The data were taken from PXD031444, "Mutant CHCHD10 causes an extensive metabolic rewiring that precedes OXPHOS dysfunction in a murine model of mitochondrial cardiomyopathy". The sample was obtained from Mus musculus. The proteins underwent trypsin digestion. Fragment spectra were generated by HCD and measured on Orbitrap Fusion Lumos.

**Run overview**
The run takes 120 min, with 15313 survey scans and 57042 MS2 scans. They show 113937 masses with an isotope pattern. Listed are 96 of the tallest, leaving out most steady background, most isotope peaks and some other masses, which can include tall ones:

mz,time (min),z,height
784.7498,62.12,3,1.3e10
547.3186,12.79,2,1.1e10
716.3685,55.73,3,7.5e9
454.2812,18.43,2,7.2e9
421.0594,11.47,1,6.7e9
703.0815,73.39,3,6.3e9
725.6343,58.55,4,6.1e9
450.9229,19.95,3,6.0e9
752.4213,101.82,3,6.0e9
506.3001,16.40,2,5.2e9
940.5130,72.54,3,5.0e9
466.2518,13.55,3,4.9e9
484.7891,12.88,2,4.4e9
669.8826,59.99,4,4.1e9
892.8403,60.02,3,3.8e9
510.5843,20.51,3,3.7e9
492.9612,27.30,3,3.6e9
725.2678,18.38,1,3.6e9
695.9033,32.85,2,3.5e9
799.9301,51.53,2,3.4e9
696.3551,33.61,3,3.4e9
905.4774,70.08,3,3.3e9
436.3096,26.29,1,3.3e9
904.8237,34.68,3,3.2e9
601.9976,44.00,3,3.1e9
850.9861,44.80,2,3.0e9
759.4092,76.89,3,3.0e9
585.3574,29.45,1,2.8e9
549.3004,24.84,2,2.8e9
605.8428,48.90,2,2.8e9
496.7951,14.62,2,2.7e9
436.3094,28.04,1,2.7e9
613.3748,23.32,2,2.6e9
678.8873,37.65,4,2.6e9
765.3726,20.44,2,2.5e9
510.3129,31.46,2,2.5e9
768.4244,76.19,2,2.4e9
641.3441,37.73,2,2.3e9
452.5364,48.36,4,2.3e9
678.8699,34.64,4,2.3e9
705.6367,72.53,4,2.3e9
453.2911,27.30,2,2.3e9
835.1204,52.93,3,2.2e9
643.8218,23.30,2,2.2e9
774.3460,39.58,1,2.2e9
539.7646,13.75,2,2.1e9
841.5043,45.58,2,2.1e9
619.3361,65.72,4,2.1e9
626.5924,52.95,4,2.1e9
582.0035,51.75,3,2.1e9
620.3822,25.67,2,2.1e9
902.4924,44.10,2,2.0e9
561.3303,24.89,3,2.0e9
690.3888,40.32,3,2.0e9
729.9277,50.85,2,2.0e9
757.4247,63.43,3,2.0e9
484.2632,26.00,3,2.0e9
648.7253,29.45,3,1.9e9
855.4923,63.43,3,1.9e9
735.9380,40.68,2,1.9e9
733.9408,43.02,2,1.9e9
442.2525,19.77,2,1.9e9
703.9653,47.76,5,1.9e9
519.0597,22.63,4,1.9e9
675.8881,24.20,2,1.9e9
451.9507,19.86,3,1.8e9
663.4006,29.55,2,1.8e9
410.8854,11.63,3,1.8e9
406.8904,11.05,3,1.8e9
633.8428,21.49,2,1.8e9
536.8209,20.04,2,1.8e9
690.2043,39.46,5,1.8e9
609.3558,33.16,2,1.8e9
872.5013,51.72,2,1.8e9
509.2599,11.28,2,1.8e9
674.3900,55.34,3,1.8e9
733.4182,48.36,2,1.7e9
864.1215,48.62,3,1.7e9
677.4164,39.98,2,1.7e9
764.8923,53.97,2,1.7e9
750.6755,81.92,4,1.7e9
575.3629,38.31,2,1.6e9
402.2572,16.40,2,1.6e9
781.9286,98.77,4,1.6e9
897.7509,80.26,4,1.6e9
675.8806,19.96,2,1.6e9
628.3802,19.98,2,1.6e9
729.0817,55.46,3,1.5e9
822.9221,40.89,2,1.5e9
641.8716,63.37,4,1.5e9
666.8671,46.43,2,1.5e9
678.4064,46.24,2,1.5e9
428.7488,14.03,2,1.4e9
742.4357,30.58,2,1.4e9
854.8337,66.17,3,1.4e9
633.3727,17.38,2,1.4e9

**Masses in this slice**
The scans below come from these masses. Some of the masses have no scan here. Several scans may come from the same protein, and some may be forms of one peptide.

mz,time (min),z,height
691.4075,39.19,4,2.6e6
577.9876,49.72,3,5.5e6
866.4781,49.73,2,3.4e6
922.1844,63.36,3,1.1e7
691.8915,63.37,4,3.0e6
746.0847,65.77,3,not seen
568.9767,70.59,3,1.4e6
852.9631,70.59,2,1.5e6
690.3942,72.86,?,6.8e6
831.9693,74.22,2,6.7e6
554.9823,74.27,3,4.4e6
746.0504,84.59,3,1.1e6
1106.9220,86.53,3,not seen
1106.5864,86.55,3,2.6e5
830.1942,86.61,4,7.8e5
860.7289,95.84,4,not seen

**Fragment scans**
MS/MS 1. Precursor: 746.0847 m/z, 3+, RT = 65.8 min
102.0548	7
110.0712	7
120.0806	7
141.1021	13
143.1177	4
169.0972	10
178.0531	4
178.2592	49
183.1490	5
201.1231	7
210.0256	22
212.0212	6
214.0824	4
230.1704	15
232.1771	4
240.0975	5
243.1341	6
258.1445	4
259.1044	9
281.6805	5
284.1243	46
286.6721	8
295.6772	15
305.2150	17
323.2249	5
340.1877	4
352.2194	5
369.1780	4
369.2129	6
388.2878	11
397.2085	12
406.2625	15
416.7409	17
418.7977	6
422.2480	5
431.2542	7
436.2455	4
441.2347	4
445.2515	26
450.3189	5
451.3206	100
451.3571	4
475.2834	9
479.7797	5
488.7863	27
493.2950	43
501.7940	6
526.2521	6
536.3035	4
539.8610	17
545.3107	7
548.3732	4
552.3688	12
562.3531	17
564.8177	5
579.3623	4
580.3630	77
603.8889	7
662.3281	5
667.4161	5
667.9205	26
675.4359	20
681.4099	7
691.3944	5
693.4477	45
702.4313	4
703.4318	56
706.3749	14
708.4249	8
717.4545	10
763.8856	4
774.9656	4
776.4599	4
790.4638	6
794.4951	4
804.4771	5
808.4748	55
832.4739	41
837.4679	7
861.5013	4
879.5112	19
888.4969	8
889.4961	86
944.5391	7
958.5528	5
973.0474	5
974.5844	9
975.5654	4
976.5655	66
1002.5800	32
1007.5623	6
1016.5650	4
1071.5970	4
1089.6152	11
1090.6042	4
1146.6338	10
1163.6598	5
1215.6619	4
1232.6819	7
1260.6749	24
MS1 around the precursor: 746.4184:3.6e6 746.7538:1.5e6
What each peak is: 102.0548 is imm(E); 141.1021 is internal PA-CO; 169.0972 is internal PA; 201.1231 is internal LS; 243.1341 is internal IE; 258.1445 is internal GLS; 259.1044 is internal SGN; 281.6805 is y2-H2O++; 284.1243 is internal PAD; 305.2150 is intact tag; 340.1877 is internal PIE; 397.2085 is internal PIEG; 406.2625 is b1; 431.2542 is y5-H2O++; 451.3206 is y1; 475.2834 is b2-H2O; 479.7797 is y6-H2O++; 488.7863 is y6++; 493.2950 is b2; 526.2521 is internal PADLE; 562.3531 is a3; 580.3630 is y2; 675.4359 is y3-H2O; 693.4477 is y3; 703.4318 is b4; 790.4638 is y4-H2O; 804.4771 is a5; 808.4748 is y4; 832.4739 is b5; 861.5013 is y5-H2O; 879.5112 is y5; 889.4961 is b6; 958.5528 is y6-H2O; 974.5844 is a7; 976.5655 is y6; 1002.5800 is b7; 1071.5970 is b8-H2O; 1089.6152 is b8; 1090.6042 is y7; 1146.6338 is b9; 1232.6819 is a10; 1260.6749 is b10
Proposed sequence: (+304.21)-TSPIEGLSGNPADLEK(+304.21), 99%
Source protein: Plasma membrane calcium-transporting ATPase 4 (Atp2b4, Q6Q477)

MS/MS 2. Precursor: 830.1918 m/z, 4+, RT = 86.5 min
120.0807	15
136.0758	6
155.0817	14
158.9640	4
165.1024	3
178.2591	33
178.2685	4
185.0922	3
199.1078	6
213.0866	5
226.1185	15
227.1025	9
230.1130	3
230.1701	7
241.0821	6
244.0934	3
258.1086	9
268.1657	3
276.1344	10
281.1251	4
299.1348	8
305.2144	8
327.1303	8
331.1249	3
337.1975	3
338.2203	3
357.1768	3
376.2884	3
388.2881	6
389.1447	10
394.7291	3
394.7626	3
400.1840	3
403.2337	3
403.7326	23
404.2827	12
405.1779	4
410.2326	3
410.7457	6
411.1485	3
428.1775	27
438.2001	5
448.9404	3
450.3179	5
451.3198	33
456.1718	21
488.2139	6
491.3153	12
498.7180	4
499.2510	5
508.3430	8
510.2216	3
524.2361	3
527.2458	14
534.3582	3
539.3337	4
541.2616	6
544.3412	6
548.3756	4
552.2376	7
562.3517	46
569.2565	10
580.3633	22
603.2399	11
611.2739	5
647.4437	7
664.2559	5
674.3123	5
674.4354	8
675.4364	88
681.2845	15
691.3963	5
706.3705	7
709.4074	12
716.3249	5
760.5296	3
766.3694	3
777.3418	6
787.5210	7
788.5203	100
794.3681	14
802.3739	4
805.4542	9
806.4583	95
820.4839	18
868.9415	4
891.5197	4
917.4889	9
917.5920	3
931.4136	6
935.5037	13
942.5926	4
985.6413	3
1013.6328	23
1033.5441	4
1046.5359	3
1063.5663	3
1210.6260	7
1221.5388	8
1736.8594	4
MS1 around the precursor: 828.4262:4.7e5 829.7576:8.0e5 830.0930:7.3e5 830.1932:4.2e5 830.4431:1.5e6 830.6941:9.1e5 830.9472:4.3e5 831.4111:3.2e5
What each peak is: 120.0807 is imm(F); 155.0817 is internal PG; 185.0922 is internal PS; 199.1078 is internal EP-CO; 213.0866 is internal PD; 226.1185 is internal PGA; 227.1025 is internal EP; 230.1130 is internal QE-CO; 244.0934 is internal NE; 258.1086 is internal QE; 268.1657 is internal LPG; 276.1344 is internal FQ; 281.1251 is internal PSN-H2O; 299.1348 is internal PSN; 305.2144 is intact tag; 327.1303 is internal PDN; 331.1249 is internal SNE; 357.1768 is internal NEL; 376.2884 is a1; 394.7291 is y4-H2O++; 403.7326 is y4++; 404.2827 is b1; 405.1779 is internal FQE; 428.1775 is internal PSNE; 438.2001 is internal PGAPD; 451.3198 is y1; 456.1718 is internal PDNE; 491.3153 is b2; 527.2458 is internal PSNEV; 534.3582 is a3; 544.3412 is b3-H2O; 552.2376 is internal PGAPDN; 562.3517 is b3; 569.2565 is internal PDNEL; 580.3633 is y2; 647.4437 is a4; 674.3123 is internal PSNEVF; 675.4364 is b4; 691.3963 is y3-H2O; 709.4074 is y3; 760.5296 is a5; 788.5203 is b5; 806.4583 is y4; 868.9415 is y12++; 917.4889 is y5-H2O; 935.5037 is y5; 942.5926 is b7; 985.6413 is a8; 1013.6328 is b8; 1046.5359 is y6-NH3; 1063.5663 is y6; 1210.6260 is y7; 1736.8594 is y12
Proposed sequence: (+304.21)-VSAILPGAPDNELPSNEVFQEPEEK(+304.21), 99%
Source protein: Protein Niban 1 (Niban1, Q3UW53)

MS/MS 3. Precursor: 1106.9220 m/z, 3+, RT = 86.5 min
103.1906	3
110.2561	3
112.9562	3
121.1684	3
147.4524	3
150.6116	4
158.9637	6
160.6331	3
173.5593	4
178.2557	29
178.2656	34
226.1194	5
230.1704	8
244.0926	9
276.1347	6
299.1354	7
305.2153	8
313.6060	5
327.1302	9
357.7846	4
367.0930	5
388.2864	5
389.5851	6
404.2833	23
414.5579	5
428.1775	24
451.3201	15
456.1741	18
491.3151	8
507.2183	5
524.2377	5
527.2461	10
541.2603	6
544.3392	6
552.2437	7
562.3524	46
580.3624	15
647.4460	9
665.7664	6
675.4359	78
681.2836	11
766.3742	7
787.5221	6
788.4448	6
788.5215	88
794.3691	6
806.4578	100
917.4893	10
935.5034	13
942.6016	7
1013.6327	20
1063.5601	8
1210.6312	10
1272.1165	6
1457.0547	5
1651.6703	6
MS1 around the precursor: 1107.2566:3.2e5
What each peak is: 226.1194 is internal PGA; 244.0926 is internal NE; 276.1347 is internal FQ; 299.1354 is internal PSN; 305.2153 is intact tag; 327.1302 is internal PDN; 404.2833 is b1; 428.1775 is internal PSNE; 451.3201 is y1; 456.1741 is internal PDNE; 491.3151 is b2; 527.2461 is internal PSNEV; 544.3392 is b3-H2O; 552.2437 is internal PGAPDN; 562.3524 is b3; 580.3624 is y2; 647.4460 is a4; 675.4359 is b4; 788.4448 is y4-H2O; 788.5215 is b5; 806.4578 is y4; 917.4893 is y5-H2O; 935.5034 is y5; 942.6016 is b7; 1013.6327 is b8; 1063.5601 is y6; 1210.6312 is y7
Proposed sequence: (+304.21)-VSAILPGAPDNELPSNEVFQEPEEK(+304.21) with an M+1 precursor, 95%
Source protein: Protein Niban 1 (Niban1, Q3UW53)

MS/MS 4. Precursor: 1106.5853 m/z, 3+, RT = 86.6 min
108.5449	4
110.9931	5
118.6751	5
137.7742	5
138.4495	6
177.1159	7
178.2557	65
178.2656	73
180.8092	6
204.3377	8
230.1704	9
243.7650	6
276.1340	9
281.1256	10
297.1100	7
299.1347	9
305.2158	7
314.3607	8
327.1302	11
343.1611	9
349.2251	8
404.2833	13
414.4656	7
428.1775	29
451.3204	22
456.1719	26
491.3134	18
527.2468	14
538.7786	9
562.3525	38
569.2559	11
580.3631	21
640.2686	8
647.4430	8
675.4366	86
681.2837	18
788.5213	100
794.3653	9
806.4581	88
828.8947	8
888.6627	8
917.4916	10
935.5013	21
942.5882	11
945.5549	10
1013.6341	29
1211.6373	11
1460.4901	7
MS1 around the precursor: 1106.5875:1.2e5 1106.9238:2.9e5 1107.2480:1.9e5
The same neutral mass as scan 2, in a different charge state and at about the same time. Recurring here: that scan's b4, b5, b7, b8, y1, y2, y4 and y5.
What each peak is: 276.1340 is internal FQ; 281.1256 is internal PSN-H2O; 299.1347 is internal PSN; 305.2158 is intact tag; 327.1302 is internal PDN; 343.1611 is internal NEV; 404.2833 is b1; 428.1775 is internal PSNE; 451.3204 is y1; 456.1719 is internal PDNE; 491.3134 is b2; 527.2468 is internal PSNEV; 562.3525 is b3; 569.2559 is internal PDNEL; 580.3631 is y2; 647.4430 is a4; 675.4366 is b4; 788.5213 is b5; 806.4581 is y4; 917.4916 is y5-H2O; 935.5013 is y5; 942.5882 is b7; 1013.6341 is b8
Proposed sequence: (+304.21)-VSAILPGAPDNELPSNEVFQEPEEK(+304.21), 90%
Source protein: Protein Niban 1 (Niban1, Q3UW53)

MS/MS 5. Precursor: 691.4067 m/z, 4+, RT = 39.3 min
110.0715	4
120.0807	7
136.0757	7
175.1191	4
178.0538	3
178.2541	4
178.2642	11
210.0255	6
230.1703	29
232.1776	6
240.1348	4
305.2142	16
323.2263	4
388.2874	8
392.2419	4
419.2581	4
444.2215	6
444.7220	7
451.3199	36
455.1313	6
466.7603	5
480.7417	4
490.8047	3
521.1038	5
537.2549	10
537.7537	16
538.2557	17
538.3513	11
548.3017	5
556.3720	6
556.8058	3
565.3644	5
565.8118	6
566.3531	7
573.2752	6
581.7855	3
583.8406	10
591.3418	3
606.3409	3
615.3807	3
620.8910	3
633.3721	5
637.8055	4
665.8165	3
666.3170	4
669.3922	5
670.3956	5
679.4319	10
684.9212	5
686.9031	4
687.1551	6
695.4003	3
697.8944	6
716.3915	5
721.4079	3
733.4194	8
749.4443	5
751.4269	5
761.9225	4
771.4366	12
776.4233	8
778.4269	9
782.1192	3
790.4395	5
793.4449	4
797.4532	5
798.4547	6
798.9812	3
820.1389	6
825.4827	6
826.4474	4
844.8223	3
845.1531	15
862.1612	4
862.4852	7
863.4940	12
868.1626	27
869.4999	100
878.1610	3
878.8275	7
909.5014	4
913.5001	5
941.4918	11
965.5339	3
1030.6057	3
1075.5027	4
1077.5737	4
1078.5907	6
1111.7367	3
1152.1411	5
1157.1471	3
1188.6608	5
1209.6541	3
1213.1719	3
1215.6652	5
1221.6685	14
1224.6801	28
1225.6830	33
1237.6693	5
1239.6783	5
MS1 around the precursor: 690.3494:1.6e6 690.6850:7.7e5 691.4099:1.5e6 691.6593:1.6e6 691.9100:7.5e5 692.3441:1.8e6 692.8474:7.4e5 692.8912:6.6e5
What each peak is: 305.2142 is intact tag; 419.2581 is b1; 451.3199 is y1; 490.8047 is b3++; 548.3017 is b2; 556.3720 is y4++; 566.3531 is y2; 583.8406 is b5++; 620.8910 is y5++; 633.3721 is b6++; 679.4319 is y3; 684.9212 is y6++; 686.9031 is precursor-H2O++++; 687.1551 is precursor-NH3++++; 695.4003 is b10+++; 697.8944 is b7++; 749.4443 is y7++; 761.9225 is b8++; 771.4366 is b12+++; 782.1192 is y12+++; 798.9812 is y8++; 826.4474 is b9++; 863.4940 is y9++; 1111.7367 is y4
Proposed sequence: (+304.21)-NEK(+304.21)GEVEQEK(+304.21)LDK(+304.21), 99%
Source protein: Plasma membrane calcium-transporting ATPase 4 (Atp2b4, Q6Q477)

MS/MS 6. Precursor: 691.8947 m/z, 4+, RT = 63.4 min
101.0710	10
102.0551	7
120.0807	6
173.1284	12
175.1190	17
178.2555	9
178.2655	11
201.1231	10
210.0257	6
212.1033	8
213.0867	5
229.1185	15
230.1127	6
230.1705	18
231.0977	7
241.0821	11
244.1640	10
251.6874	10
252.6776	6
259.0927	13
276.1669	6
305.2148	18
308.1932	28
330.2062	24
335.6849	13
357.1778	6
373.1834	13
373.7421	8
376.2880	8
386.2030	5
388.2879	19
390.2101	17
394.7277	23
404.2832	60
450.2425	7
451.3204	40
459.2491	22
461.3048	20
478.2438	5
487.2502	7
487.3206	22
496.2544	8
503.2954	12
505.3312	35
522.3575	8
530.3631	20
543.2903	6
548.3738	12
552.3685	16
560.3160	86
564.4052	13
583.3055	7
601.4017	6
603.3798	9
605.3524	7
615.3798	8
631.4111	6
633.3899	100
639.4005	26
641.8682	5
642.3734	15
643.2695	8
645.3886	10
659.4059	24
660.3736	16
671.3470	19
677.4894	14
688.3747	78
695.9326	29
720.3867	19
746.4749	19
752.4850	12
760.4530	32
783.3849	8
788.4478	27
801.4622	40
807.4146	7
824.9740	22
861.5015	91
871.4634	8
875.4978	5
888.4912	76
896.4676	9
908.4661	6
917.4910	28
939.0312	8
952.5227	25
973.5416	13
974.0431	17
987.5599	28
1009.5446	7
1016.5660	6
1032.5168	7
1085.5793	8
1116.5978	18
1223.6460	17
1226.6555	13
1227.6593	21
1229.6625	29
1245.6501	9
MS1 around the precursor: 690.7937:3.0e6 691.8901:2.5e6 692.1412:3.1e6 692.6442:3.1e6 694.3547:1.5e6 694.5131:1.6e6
What each peak is: 101.0710 is imm(Q); 102.0551 is imm(E); 173.1284 is internal SL-CO; 175.1190 is y1; 201.1231 is internal SL; 212.1033 is internal TQ-H2O; 213.0867 is internal DP; 229.1185 is internal LD; 230.1127 is internal TQ; 231.0977 is internal EE-CO; 241.0821 is internal EE-H2O; 259.0927 is internal EE; 276.1669 is y2; 305.2148 is intact tag; 335.6849 is y6-H2O++; 357.1778 is internal QLD; 373.1834 is y3-NH3; 376.2880 is a1; 386.2030 is internal SLQG; 390.2101 is y3; 404.2832 is b1; 487.3206 is b2-H2O; 503.2954 is y4; 505.3312 is b2; 530.3631 is internal PK(+304.21); 543.2903 is y5-NH3; 560.3160 is y5; 615.3798 is b3-H2O; 633.3899 is b3; 645.3886 is internal DPK(+304.21); 659.4059 is internal PK(+304.21)E; 671.3470 is y6-NH3; 688.3747 is y6; 695.9326 is b7++; 746.4749 is b4; 760.4530 is b8++; 788.4478 is internal PK(+304.21)EE; 801.4622 is y7; 824.9740 is b9++; 861.5015 is b5; 871.4634 is y8-NH3; 888.4912 is y8; 917.4910 is internal PK(+304.21)EEE; 939.0312 is b11++; 952.5227 is y14++; 973.5416 is b12-H2O++; 974.0431 is b12-H2O++ isotope; 987.5599 is y9; 1016.5660 is internal PK(+304.21)EEEV; 1116.5978 is y10; 1245.6501 is y11
Proposed sequence: (+304.21)-VTQLDPK(+304.21)EEEVSLQGINTR, 90%
Source protein: Actin-binding protein WASF2 (Wasf2, Q8BH43)

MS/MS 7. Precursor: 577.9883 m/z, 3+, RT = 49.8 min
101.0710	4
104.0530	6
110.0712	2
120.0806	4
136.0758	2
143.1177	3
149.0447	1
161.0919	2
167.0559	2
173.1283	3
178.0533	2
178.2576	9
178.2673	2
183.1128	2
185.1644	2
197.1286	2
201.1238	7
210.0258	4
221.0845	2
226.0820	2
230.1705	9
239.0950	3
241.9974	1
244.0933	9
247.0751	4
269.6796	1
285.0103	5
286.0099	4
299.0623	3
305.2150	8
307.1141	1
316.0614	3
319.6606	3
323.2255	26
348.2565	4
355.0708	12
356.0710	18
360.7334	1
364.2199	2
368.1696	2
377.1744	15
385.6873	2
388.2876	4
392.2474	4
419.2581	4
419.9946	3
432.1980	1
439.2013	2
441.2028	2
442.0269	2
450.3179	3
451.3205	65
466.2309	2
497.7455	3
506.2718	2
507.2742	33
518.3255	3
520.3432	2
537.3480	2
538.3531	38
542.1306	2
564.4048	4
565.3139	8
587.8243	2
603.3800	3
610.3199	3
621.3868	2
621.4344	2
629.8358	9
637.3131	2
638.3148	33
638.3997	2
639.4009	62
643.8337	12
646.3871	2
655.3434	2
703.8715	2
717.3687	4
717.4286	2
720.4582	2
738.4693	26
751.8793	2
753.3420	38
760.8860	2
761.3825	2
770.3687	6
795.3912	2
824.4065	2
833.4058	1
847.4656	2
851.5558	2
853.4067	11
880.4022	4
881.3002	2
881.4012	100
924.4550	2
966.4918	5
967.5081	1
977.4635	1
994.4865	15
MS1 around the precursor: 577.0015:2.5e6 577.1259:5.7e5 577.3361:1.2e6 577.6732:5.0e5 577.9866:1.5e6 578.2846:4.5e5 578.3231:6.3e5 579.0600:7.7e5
What each peak is: 101.0710 is imm(Q); 104.0530 is imm(M); 173.1283 is internal VT-CO; 183.1128 is internal VT-H2O; 201.1238 is internal VT; 244.0933 is internal DQ; 247.0751 is internal DM; 269.6796 is y2++; 305.2150 is intact tag; 360.7334 is y4-H2O++; 392.2474 is b1; 451.3205 is y1; 507.2742 is b2; 520.3432 is y2-H2O; 538.3531 is y2; 610.3199 is a3; 621.3868 is y3-H2O; 638.3148 is b3; 639.4009 is y3; 720.4582 is y4-H2O; 738.4693 is y4; 753.3420 is b4; 851.5558 is y5; 853.4067 is a5; 881.4012 is b5; 966.4918 is a6; 977.4635 is b6-NH3; 994.4865 is b6
Proposed sequence: (+304.21)-SDMDQIVTSK(+304.21), 99%
Source protein: Protein Niban 1 (Niban1, Q3UW53)

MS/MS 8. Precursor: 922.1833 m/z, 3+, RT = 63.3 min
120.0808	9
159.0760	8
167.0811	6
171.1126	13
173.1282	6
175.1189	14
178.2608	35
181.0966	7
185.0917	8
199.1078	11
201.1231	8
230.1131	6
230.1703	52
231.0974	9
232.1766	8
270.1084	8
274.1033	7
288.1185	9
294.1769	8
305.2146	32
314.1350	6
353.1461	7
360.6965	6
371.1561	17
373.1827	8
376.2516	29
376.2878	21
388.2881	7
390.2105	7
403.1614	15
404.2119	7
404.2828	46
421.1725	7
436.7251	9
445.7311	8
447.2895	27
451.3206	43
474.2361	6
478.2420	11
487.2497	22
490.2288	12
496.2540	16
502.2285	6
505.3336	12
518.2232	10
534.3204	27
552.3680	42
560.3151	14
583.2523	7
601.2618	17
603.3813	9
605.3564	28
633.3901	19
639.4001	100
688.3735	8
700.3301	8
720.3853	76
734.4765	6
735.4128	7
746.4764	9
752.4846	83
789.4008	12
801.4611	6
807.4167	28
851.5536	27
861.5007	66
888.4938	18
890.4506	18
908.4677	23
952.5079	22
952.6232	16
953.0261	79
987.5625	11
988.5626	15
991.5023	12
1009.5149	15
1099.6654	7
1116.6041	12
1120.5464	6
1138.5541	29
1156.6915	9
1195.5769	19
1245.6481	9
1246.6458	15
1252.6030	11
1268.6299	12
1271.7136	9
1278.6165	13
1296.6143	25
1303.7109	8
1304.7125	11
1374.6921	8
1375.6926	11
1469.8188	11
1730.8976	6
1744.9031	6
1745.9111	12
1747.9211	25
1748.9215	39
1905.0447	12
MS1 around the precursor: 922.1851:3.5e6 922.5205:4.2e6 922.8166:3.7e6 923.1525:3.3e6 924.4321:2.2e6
The same neutral mass as scan 6, at another charge and at about the same time. Shared peaks include that scan's y3, y5, y6, y7, y8, y9, y10 and y11.
What each peak is: 175.1189 is y1; 305.2146 is intact tag; 373.1827 is y3-NH3; 376.2878 is a1; 390.2105 is y3; 404.2828 is b1; 505.3336 is b2; 560.3151 is y5; 633.3901 is b3; 688.3735 is y6; 746.4764 is b4; 801.4611 is y7; 861.5007 is b5; 888.4938 is y8; 987.5625 is y9; 1116.6041 is y10; 1245.6481 is y11; 1374.6921 is y12; 1375.6926 is y12 isotope
Proposed sequence: (+304.21)-VTQLDPK(+304.21)EEEVSLQGINTR, 99%
Source protein: Actin-binding protein WASF2 (Wasf2, Q8BH43)
Probably co-isolated: (+304.21)-AASADSTTEGTPTDGFTVLSTK(+304.21) [z=3] - 447.2895 is b2; 451.3206 is y1; 534.3204 is b3; 552.3680 is y2; 605.3564 is b4; 639.4001 is y3; 720.3853 is b5; 752.4846 is y4; 807.4167 is b6; 851.5536 is y5; 908.4677 is b7; 1009.5149 is b8; 1099.6654 is y7; 1138.5541 is b9; 1156.6915 is y8; 1195.5769 is b10; 1271.7136 is y9; 1469.8188 is y11

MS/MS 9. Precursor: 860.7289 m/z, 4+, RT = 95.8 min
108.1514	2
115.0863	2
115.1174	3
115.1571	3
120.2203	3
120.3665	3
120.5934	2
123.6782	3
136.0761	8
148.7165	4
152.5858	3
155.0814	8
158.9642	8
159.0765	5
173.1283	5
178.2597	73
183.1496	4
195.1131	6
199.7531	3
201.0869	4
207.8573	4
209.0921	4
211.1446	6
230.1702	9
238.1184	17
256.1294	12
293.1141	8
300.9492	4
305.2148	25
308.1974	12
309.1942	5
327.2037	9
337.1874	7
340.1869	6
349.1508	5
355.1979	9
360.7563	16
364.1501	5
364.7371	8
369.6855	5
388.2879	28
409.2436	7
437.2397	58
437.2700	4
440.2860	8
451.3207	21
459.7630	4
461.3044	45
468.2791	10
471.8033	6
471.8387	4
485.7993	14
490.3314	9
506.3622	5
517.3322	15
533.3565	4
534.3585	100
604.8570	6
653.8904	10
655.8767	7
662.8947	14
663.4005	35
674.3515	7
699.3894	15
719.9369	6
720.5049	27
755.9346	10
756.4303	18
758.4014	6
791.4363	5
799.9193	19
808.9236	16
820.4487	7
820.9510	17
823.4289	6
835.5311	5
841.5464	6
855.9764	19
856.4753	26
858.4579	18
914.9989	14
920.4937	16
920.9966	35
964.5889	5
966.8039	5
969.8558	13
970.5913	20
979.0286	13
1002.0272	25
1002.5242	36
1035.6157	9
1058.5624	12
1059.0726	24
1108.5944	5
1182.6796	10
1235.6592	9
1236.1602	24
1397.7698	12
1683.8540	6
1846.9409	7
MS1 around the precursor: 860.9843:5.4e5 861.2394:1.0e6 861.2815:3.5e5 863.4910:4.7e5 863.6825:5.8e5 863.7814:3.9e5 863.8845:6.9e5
What each peak is: 136.0761 is imm(Y); 238.1184 is internal PGT-H2O; 256.1294 is internal PGT; 305.2148 is intact tag; 308.1974 is internal PPL; 340.1869 is internal PLE; 355.1979 is internal PGTV; 360.7563 is y3++; 364.1501 is internal YEA; 364.7371 is b4++; 437.2397 is internal PPLE; 451.3207 is y1; 468.2791 is internal PGTVL; 485.7993 is b6++; 506.3622 is a2; 517.3322 is b2-NH3; 534.3585 is b2; 653.8904 is b10-H2O++; 655.8767 is y8++; 662.8947 is b10++; 699.3894 is y9++; 720.5049 is y3; 755.9346 is y10++; 756.4303 is y10++ isotope; 820.4487 is y11++; 835.5311 is y4; 841.5464 is b5; 855.9764 is y12++; 856.4753 is precursor-NH3++++; 920.4937 is y13++; 920.9966 is y13++ isotope; 964.5889 is y5; 970.5913 is b6; 1002.0272 is y14++; 1002.5242 is y14++ isotope; 1035.6157 is y6; 1058.5624 is y15++; 1059.0726 is y15++ isotope; 1182.6796 is y7; 1235.6592 is y19++; 1236.1602 is y19++ isotope; 1397.7698 is y9
Proposed sequence: TK(+304.21)PPLEPGTVLYEAELSQFAEDIRK(+304.21), 99%
Source protein: Protein Niban 1 (Niban1, Q3UW53)

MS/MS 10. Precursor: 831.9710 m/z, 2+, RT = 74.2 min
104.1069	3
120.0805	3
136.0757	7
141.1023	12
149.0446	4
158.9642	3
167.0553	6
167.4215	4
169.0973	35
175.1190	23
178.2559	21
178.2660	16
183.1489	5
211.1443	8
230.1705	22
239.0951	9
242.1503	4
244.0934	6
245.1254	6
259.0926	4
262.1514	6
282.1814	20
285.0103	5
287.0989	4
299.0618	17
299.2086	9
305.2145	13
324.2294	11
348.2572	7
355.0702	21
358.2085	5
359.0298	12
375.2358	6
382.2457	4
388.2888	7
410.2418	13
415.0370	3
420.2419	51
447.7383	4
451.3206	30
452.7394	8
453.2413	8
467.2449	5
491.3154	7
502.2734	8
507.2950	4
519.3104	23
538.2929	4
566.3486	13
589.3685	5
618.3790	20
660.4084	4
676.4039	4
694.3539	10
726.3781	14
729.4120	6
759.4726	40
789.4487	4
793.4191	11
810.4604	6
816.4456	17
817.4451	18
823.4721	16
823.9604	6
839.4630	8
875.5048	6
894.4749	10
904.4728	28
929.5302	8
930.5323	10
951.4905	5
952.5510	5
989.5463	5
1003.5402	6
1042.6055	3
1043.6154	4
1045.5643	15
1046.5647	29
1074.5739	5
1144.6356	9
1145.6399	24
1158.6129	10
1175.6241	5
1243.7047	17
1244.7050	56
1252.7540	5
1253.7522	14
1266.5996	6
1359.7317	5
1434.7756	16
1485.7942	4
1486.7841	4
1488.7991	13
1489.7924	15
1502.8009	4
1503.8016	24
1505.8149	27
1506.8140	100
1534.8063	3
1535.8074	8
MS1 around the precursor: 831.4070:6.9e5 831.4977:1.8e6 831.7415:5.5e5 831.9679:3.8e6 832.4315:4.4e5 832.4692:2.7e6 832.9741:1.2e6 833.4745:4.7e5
What each peak is: 175.1190 is y1; 245.1254 is y2-NH3; 262.1514 is y2; 287.0989 is internal GND; 305.2145 is intact tag; 358.2085 is y3-NH3; 375.2358 is y3; 420.2419 is b1; 491.3154 is a2; 519.3104 is b2; 589.3685 is y5; 618.3790 is b3; 660.4084 is y6; 759.4726 is y7; 789.4487 is b5; 904.4728 is b6; 1003.5402 is b7; 1045.5643 is y10; 1074.5739 is b8; 1144.6356 is y11; 1175.6241 is b9; 1243.7047 is y12
Proposed sequence: (+304.21)-DVVGNDVATILSR, 99%
Source protein: Actin-binding protein WASF2 (Wasf2, Q8BH43)
Probably co-isolated: (+304.21)-TAGC(+57.02)VTGGEEIYLLC(+57.02)DK(+304.21) [z=3] - 451.3206 is y1; 566.3486 is y2; 694.3539 is b4; 726.3781 is y3; 793.4191 is b5; 839.4630 is y4; 894.4749 is b6; 951.4905 is b7; 952.5510 is y5; 1266.5996 is b10; 1486.7841 is y9

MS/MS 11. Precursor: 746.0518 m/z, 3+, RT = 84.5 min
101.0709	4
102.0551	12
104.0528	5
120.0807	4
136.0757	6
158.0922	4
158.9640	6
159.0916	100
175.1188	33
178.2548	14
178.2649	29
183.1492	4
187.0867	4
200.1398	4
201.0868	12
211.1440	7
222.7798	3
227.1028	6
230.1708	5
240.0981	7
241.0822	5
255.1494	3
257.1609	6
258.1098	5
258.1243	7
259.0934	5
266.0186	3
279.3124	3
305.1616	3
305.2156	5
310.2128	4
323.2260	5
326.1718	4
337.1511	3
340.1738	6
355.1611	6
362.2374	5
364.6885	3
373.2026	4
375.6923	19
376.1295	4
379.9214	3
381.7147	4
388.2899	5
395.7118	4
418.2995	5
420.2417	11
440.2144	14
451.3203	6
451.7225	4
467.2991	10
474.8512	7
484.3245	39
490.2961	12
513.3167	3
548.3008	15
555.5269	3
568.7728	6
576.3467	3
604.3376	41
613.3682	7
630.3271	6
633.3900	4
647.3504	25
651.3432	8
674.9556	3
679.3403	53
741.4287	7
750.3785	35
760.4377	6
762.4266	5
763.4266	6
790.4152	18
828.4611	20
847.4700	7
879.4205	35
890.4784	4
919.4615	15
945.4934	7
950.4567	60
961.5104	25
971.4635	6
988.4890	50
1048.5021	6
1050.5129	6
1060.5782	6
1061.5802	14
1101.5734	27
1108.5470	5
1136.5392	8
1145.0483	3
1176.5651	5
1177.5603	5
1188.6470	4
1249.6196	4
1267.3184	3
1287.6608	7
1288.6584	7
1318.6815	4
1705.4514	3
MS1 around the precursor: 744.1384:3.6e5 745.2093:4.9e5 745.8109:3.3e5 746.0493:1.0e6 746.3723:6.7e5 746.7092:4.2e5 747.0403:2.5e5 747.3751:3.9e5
What each peak is: 101.0709 is imm(Q); 102.0551 is imm(E); 120.0807 is imm(F); 158.0922 is y1-NH3; 159.0916 is imm(W); 175.1188 is y1; 305.1616 is y2-NH3; 305.2156 is intact tag; 326.1718 is internal PEV; 362.2374 is b1; 490.2961 is b2; 576.3467 is a3; 604.3376 is b3; 630.3271 is y5-NH3; 647.3504 is y5; 760.4377 is y6; 762.4266 is a4; 790.4152 is b4; 847.4700 is y7; 919.4615 is b5; 961.5104 is y8; 1048.5021 is b6; 1060.5782 is y9; 1176.5651 is b7; 1177.5603 is b7 isotope; 1188.6470 is y10
Proposed sequence: (+304.21)-GQNWEEQVNSLPEVFR, 99%
Source protein: Protein-L-histidine N-pros-methyltransferase (Mettl9, Q9EPL4)

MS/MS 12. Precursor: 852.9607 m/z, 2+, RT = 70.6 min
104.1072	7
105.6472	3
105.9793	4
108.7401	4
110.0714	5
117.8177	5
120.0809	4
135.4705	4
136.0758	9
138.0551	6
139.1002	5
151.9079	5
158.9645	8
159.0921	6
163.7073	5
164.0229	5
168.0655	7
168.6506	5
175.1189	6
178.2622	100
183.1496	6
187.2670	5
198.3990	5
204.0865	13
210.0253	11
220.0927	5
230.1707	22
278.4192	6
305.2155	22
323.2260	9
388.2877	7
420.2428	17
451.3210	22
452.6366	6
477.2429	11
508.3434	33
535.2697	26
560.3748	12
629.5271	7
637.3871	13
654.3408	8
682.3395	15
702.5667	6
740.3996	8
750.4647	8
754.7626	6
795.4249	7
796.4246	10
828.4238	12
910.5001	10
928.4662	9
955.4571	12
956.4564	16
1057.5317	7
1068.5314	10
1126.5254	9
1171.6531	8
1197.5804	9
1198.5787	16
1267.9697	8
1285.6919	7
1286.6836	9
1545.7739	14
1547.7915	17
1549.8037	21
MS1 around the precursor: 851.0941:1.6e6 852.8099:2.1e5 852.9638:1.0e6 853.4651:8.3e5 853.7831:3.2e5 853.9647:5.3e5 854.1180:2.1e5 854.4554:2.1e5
What each peak is: 120.0809 is imm(F); 305.2155 is intact tag; 420.2428 is b1; 451.3210 is y1; 508.3434 is y2; 535.2697 is b2; 637.3871 is y3; 654.3408 is a3; 682.3395 is b3; 750.4647 is y4; 795.4249 is b4; 910.5001 is y5; 955.4571 is b5; 1068.5314 is b6; 1197.5804 is b7; 1285.6919 is y8
Proposed sequence: (+304.21)-DDFLC(+57.02)LEGK(+304.21), 99%
Source protein: Plasma membrane calcium-transporting ATPase 4 (Atp2b4, Q6Q477)

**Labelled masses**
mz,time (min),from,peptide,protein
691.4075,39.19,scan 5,(+304.21)-NEK(+304.21)GEVEQEK(+304.21)LDK(+304.21),Atp2b4
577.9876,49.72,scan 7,(+304.21)-SDMDQIVTSK(+304.21),Niban1
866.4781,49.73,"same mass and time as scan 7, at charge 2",(+304.21)-SDMDQIVTSK(+304.21),Niban1
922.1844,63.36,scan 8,(+304.21)-VTQLDPK(+304.21)EEEVSLQGINTR,Wasf2
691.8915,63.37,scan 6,(+304.21)-VTQLDPK(+304.21)EEEVSLQGINTR,Wasf2
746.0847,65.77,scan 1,(+304.21)-TSPIEGLSGNPADLEK(+304.21),Atp2b4
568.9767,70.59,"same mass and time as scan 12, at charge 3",(+304.21)-DDFLC(+57.02)LEGK(+304.21),Atp2b4
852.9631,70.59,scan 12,(+304.21)-DDFLC(+57.02)LEGK(+304.21),Atp2b4
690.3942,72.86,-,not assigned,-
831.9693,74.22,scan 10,(+304.21)-DVVGNDVATILSR,Wasf2
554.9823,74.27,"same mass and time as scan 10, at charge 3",(+304.21)-DVVGNDVATILSR,Wasf2
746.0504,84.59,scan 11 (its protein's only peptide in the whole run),(+304.21)-GQNWEEQVNSLPEVFR,Mettl9 (rests on one peptide)
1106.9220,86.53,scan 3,(+304.21)-VSAILPGAPDNELPSNEVFQEPEEK(+304.21) with an M+1 precursor,Niban1
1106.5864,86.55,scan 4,(+304.21)-VSAILPGAPDNELPSNEVFQEPEEK(+304.21),Niban1
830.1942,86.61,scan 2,(+304.21)-VSAILPGAPDNELPSNEVFQEPEEK(+304.21),Niban1
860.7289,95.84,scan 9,TK(+304.21)PPLEPGTVLYEAELSQFAEDIRK(+304.21),Niban1

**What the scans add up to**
- Scans 1, 5 and 12: 3 peptides of Plasma membrane calcium-transporting ATPase 4 (Atp2b4, Q6Q477). These scans cover residues 60-75, 718-726 and 734-746 of its 1205 residues.
- Scans 2, 3, 4, 7 and 9: 3 peptides of Protein Niban 1 (Niban1, Q3UW53). These scans cover residues 61-85, 310-319 and 600-624 of its 926 residues.
- Scans 6, 8 and 10: 2 peptides of Actin-binding protein WASF2 (Wasf2, Q8BH43). These scans cover residues 79-97 and 462-474 of its 497 residues.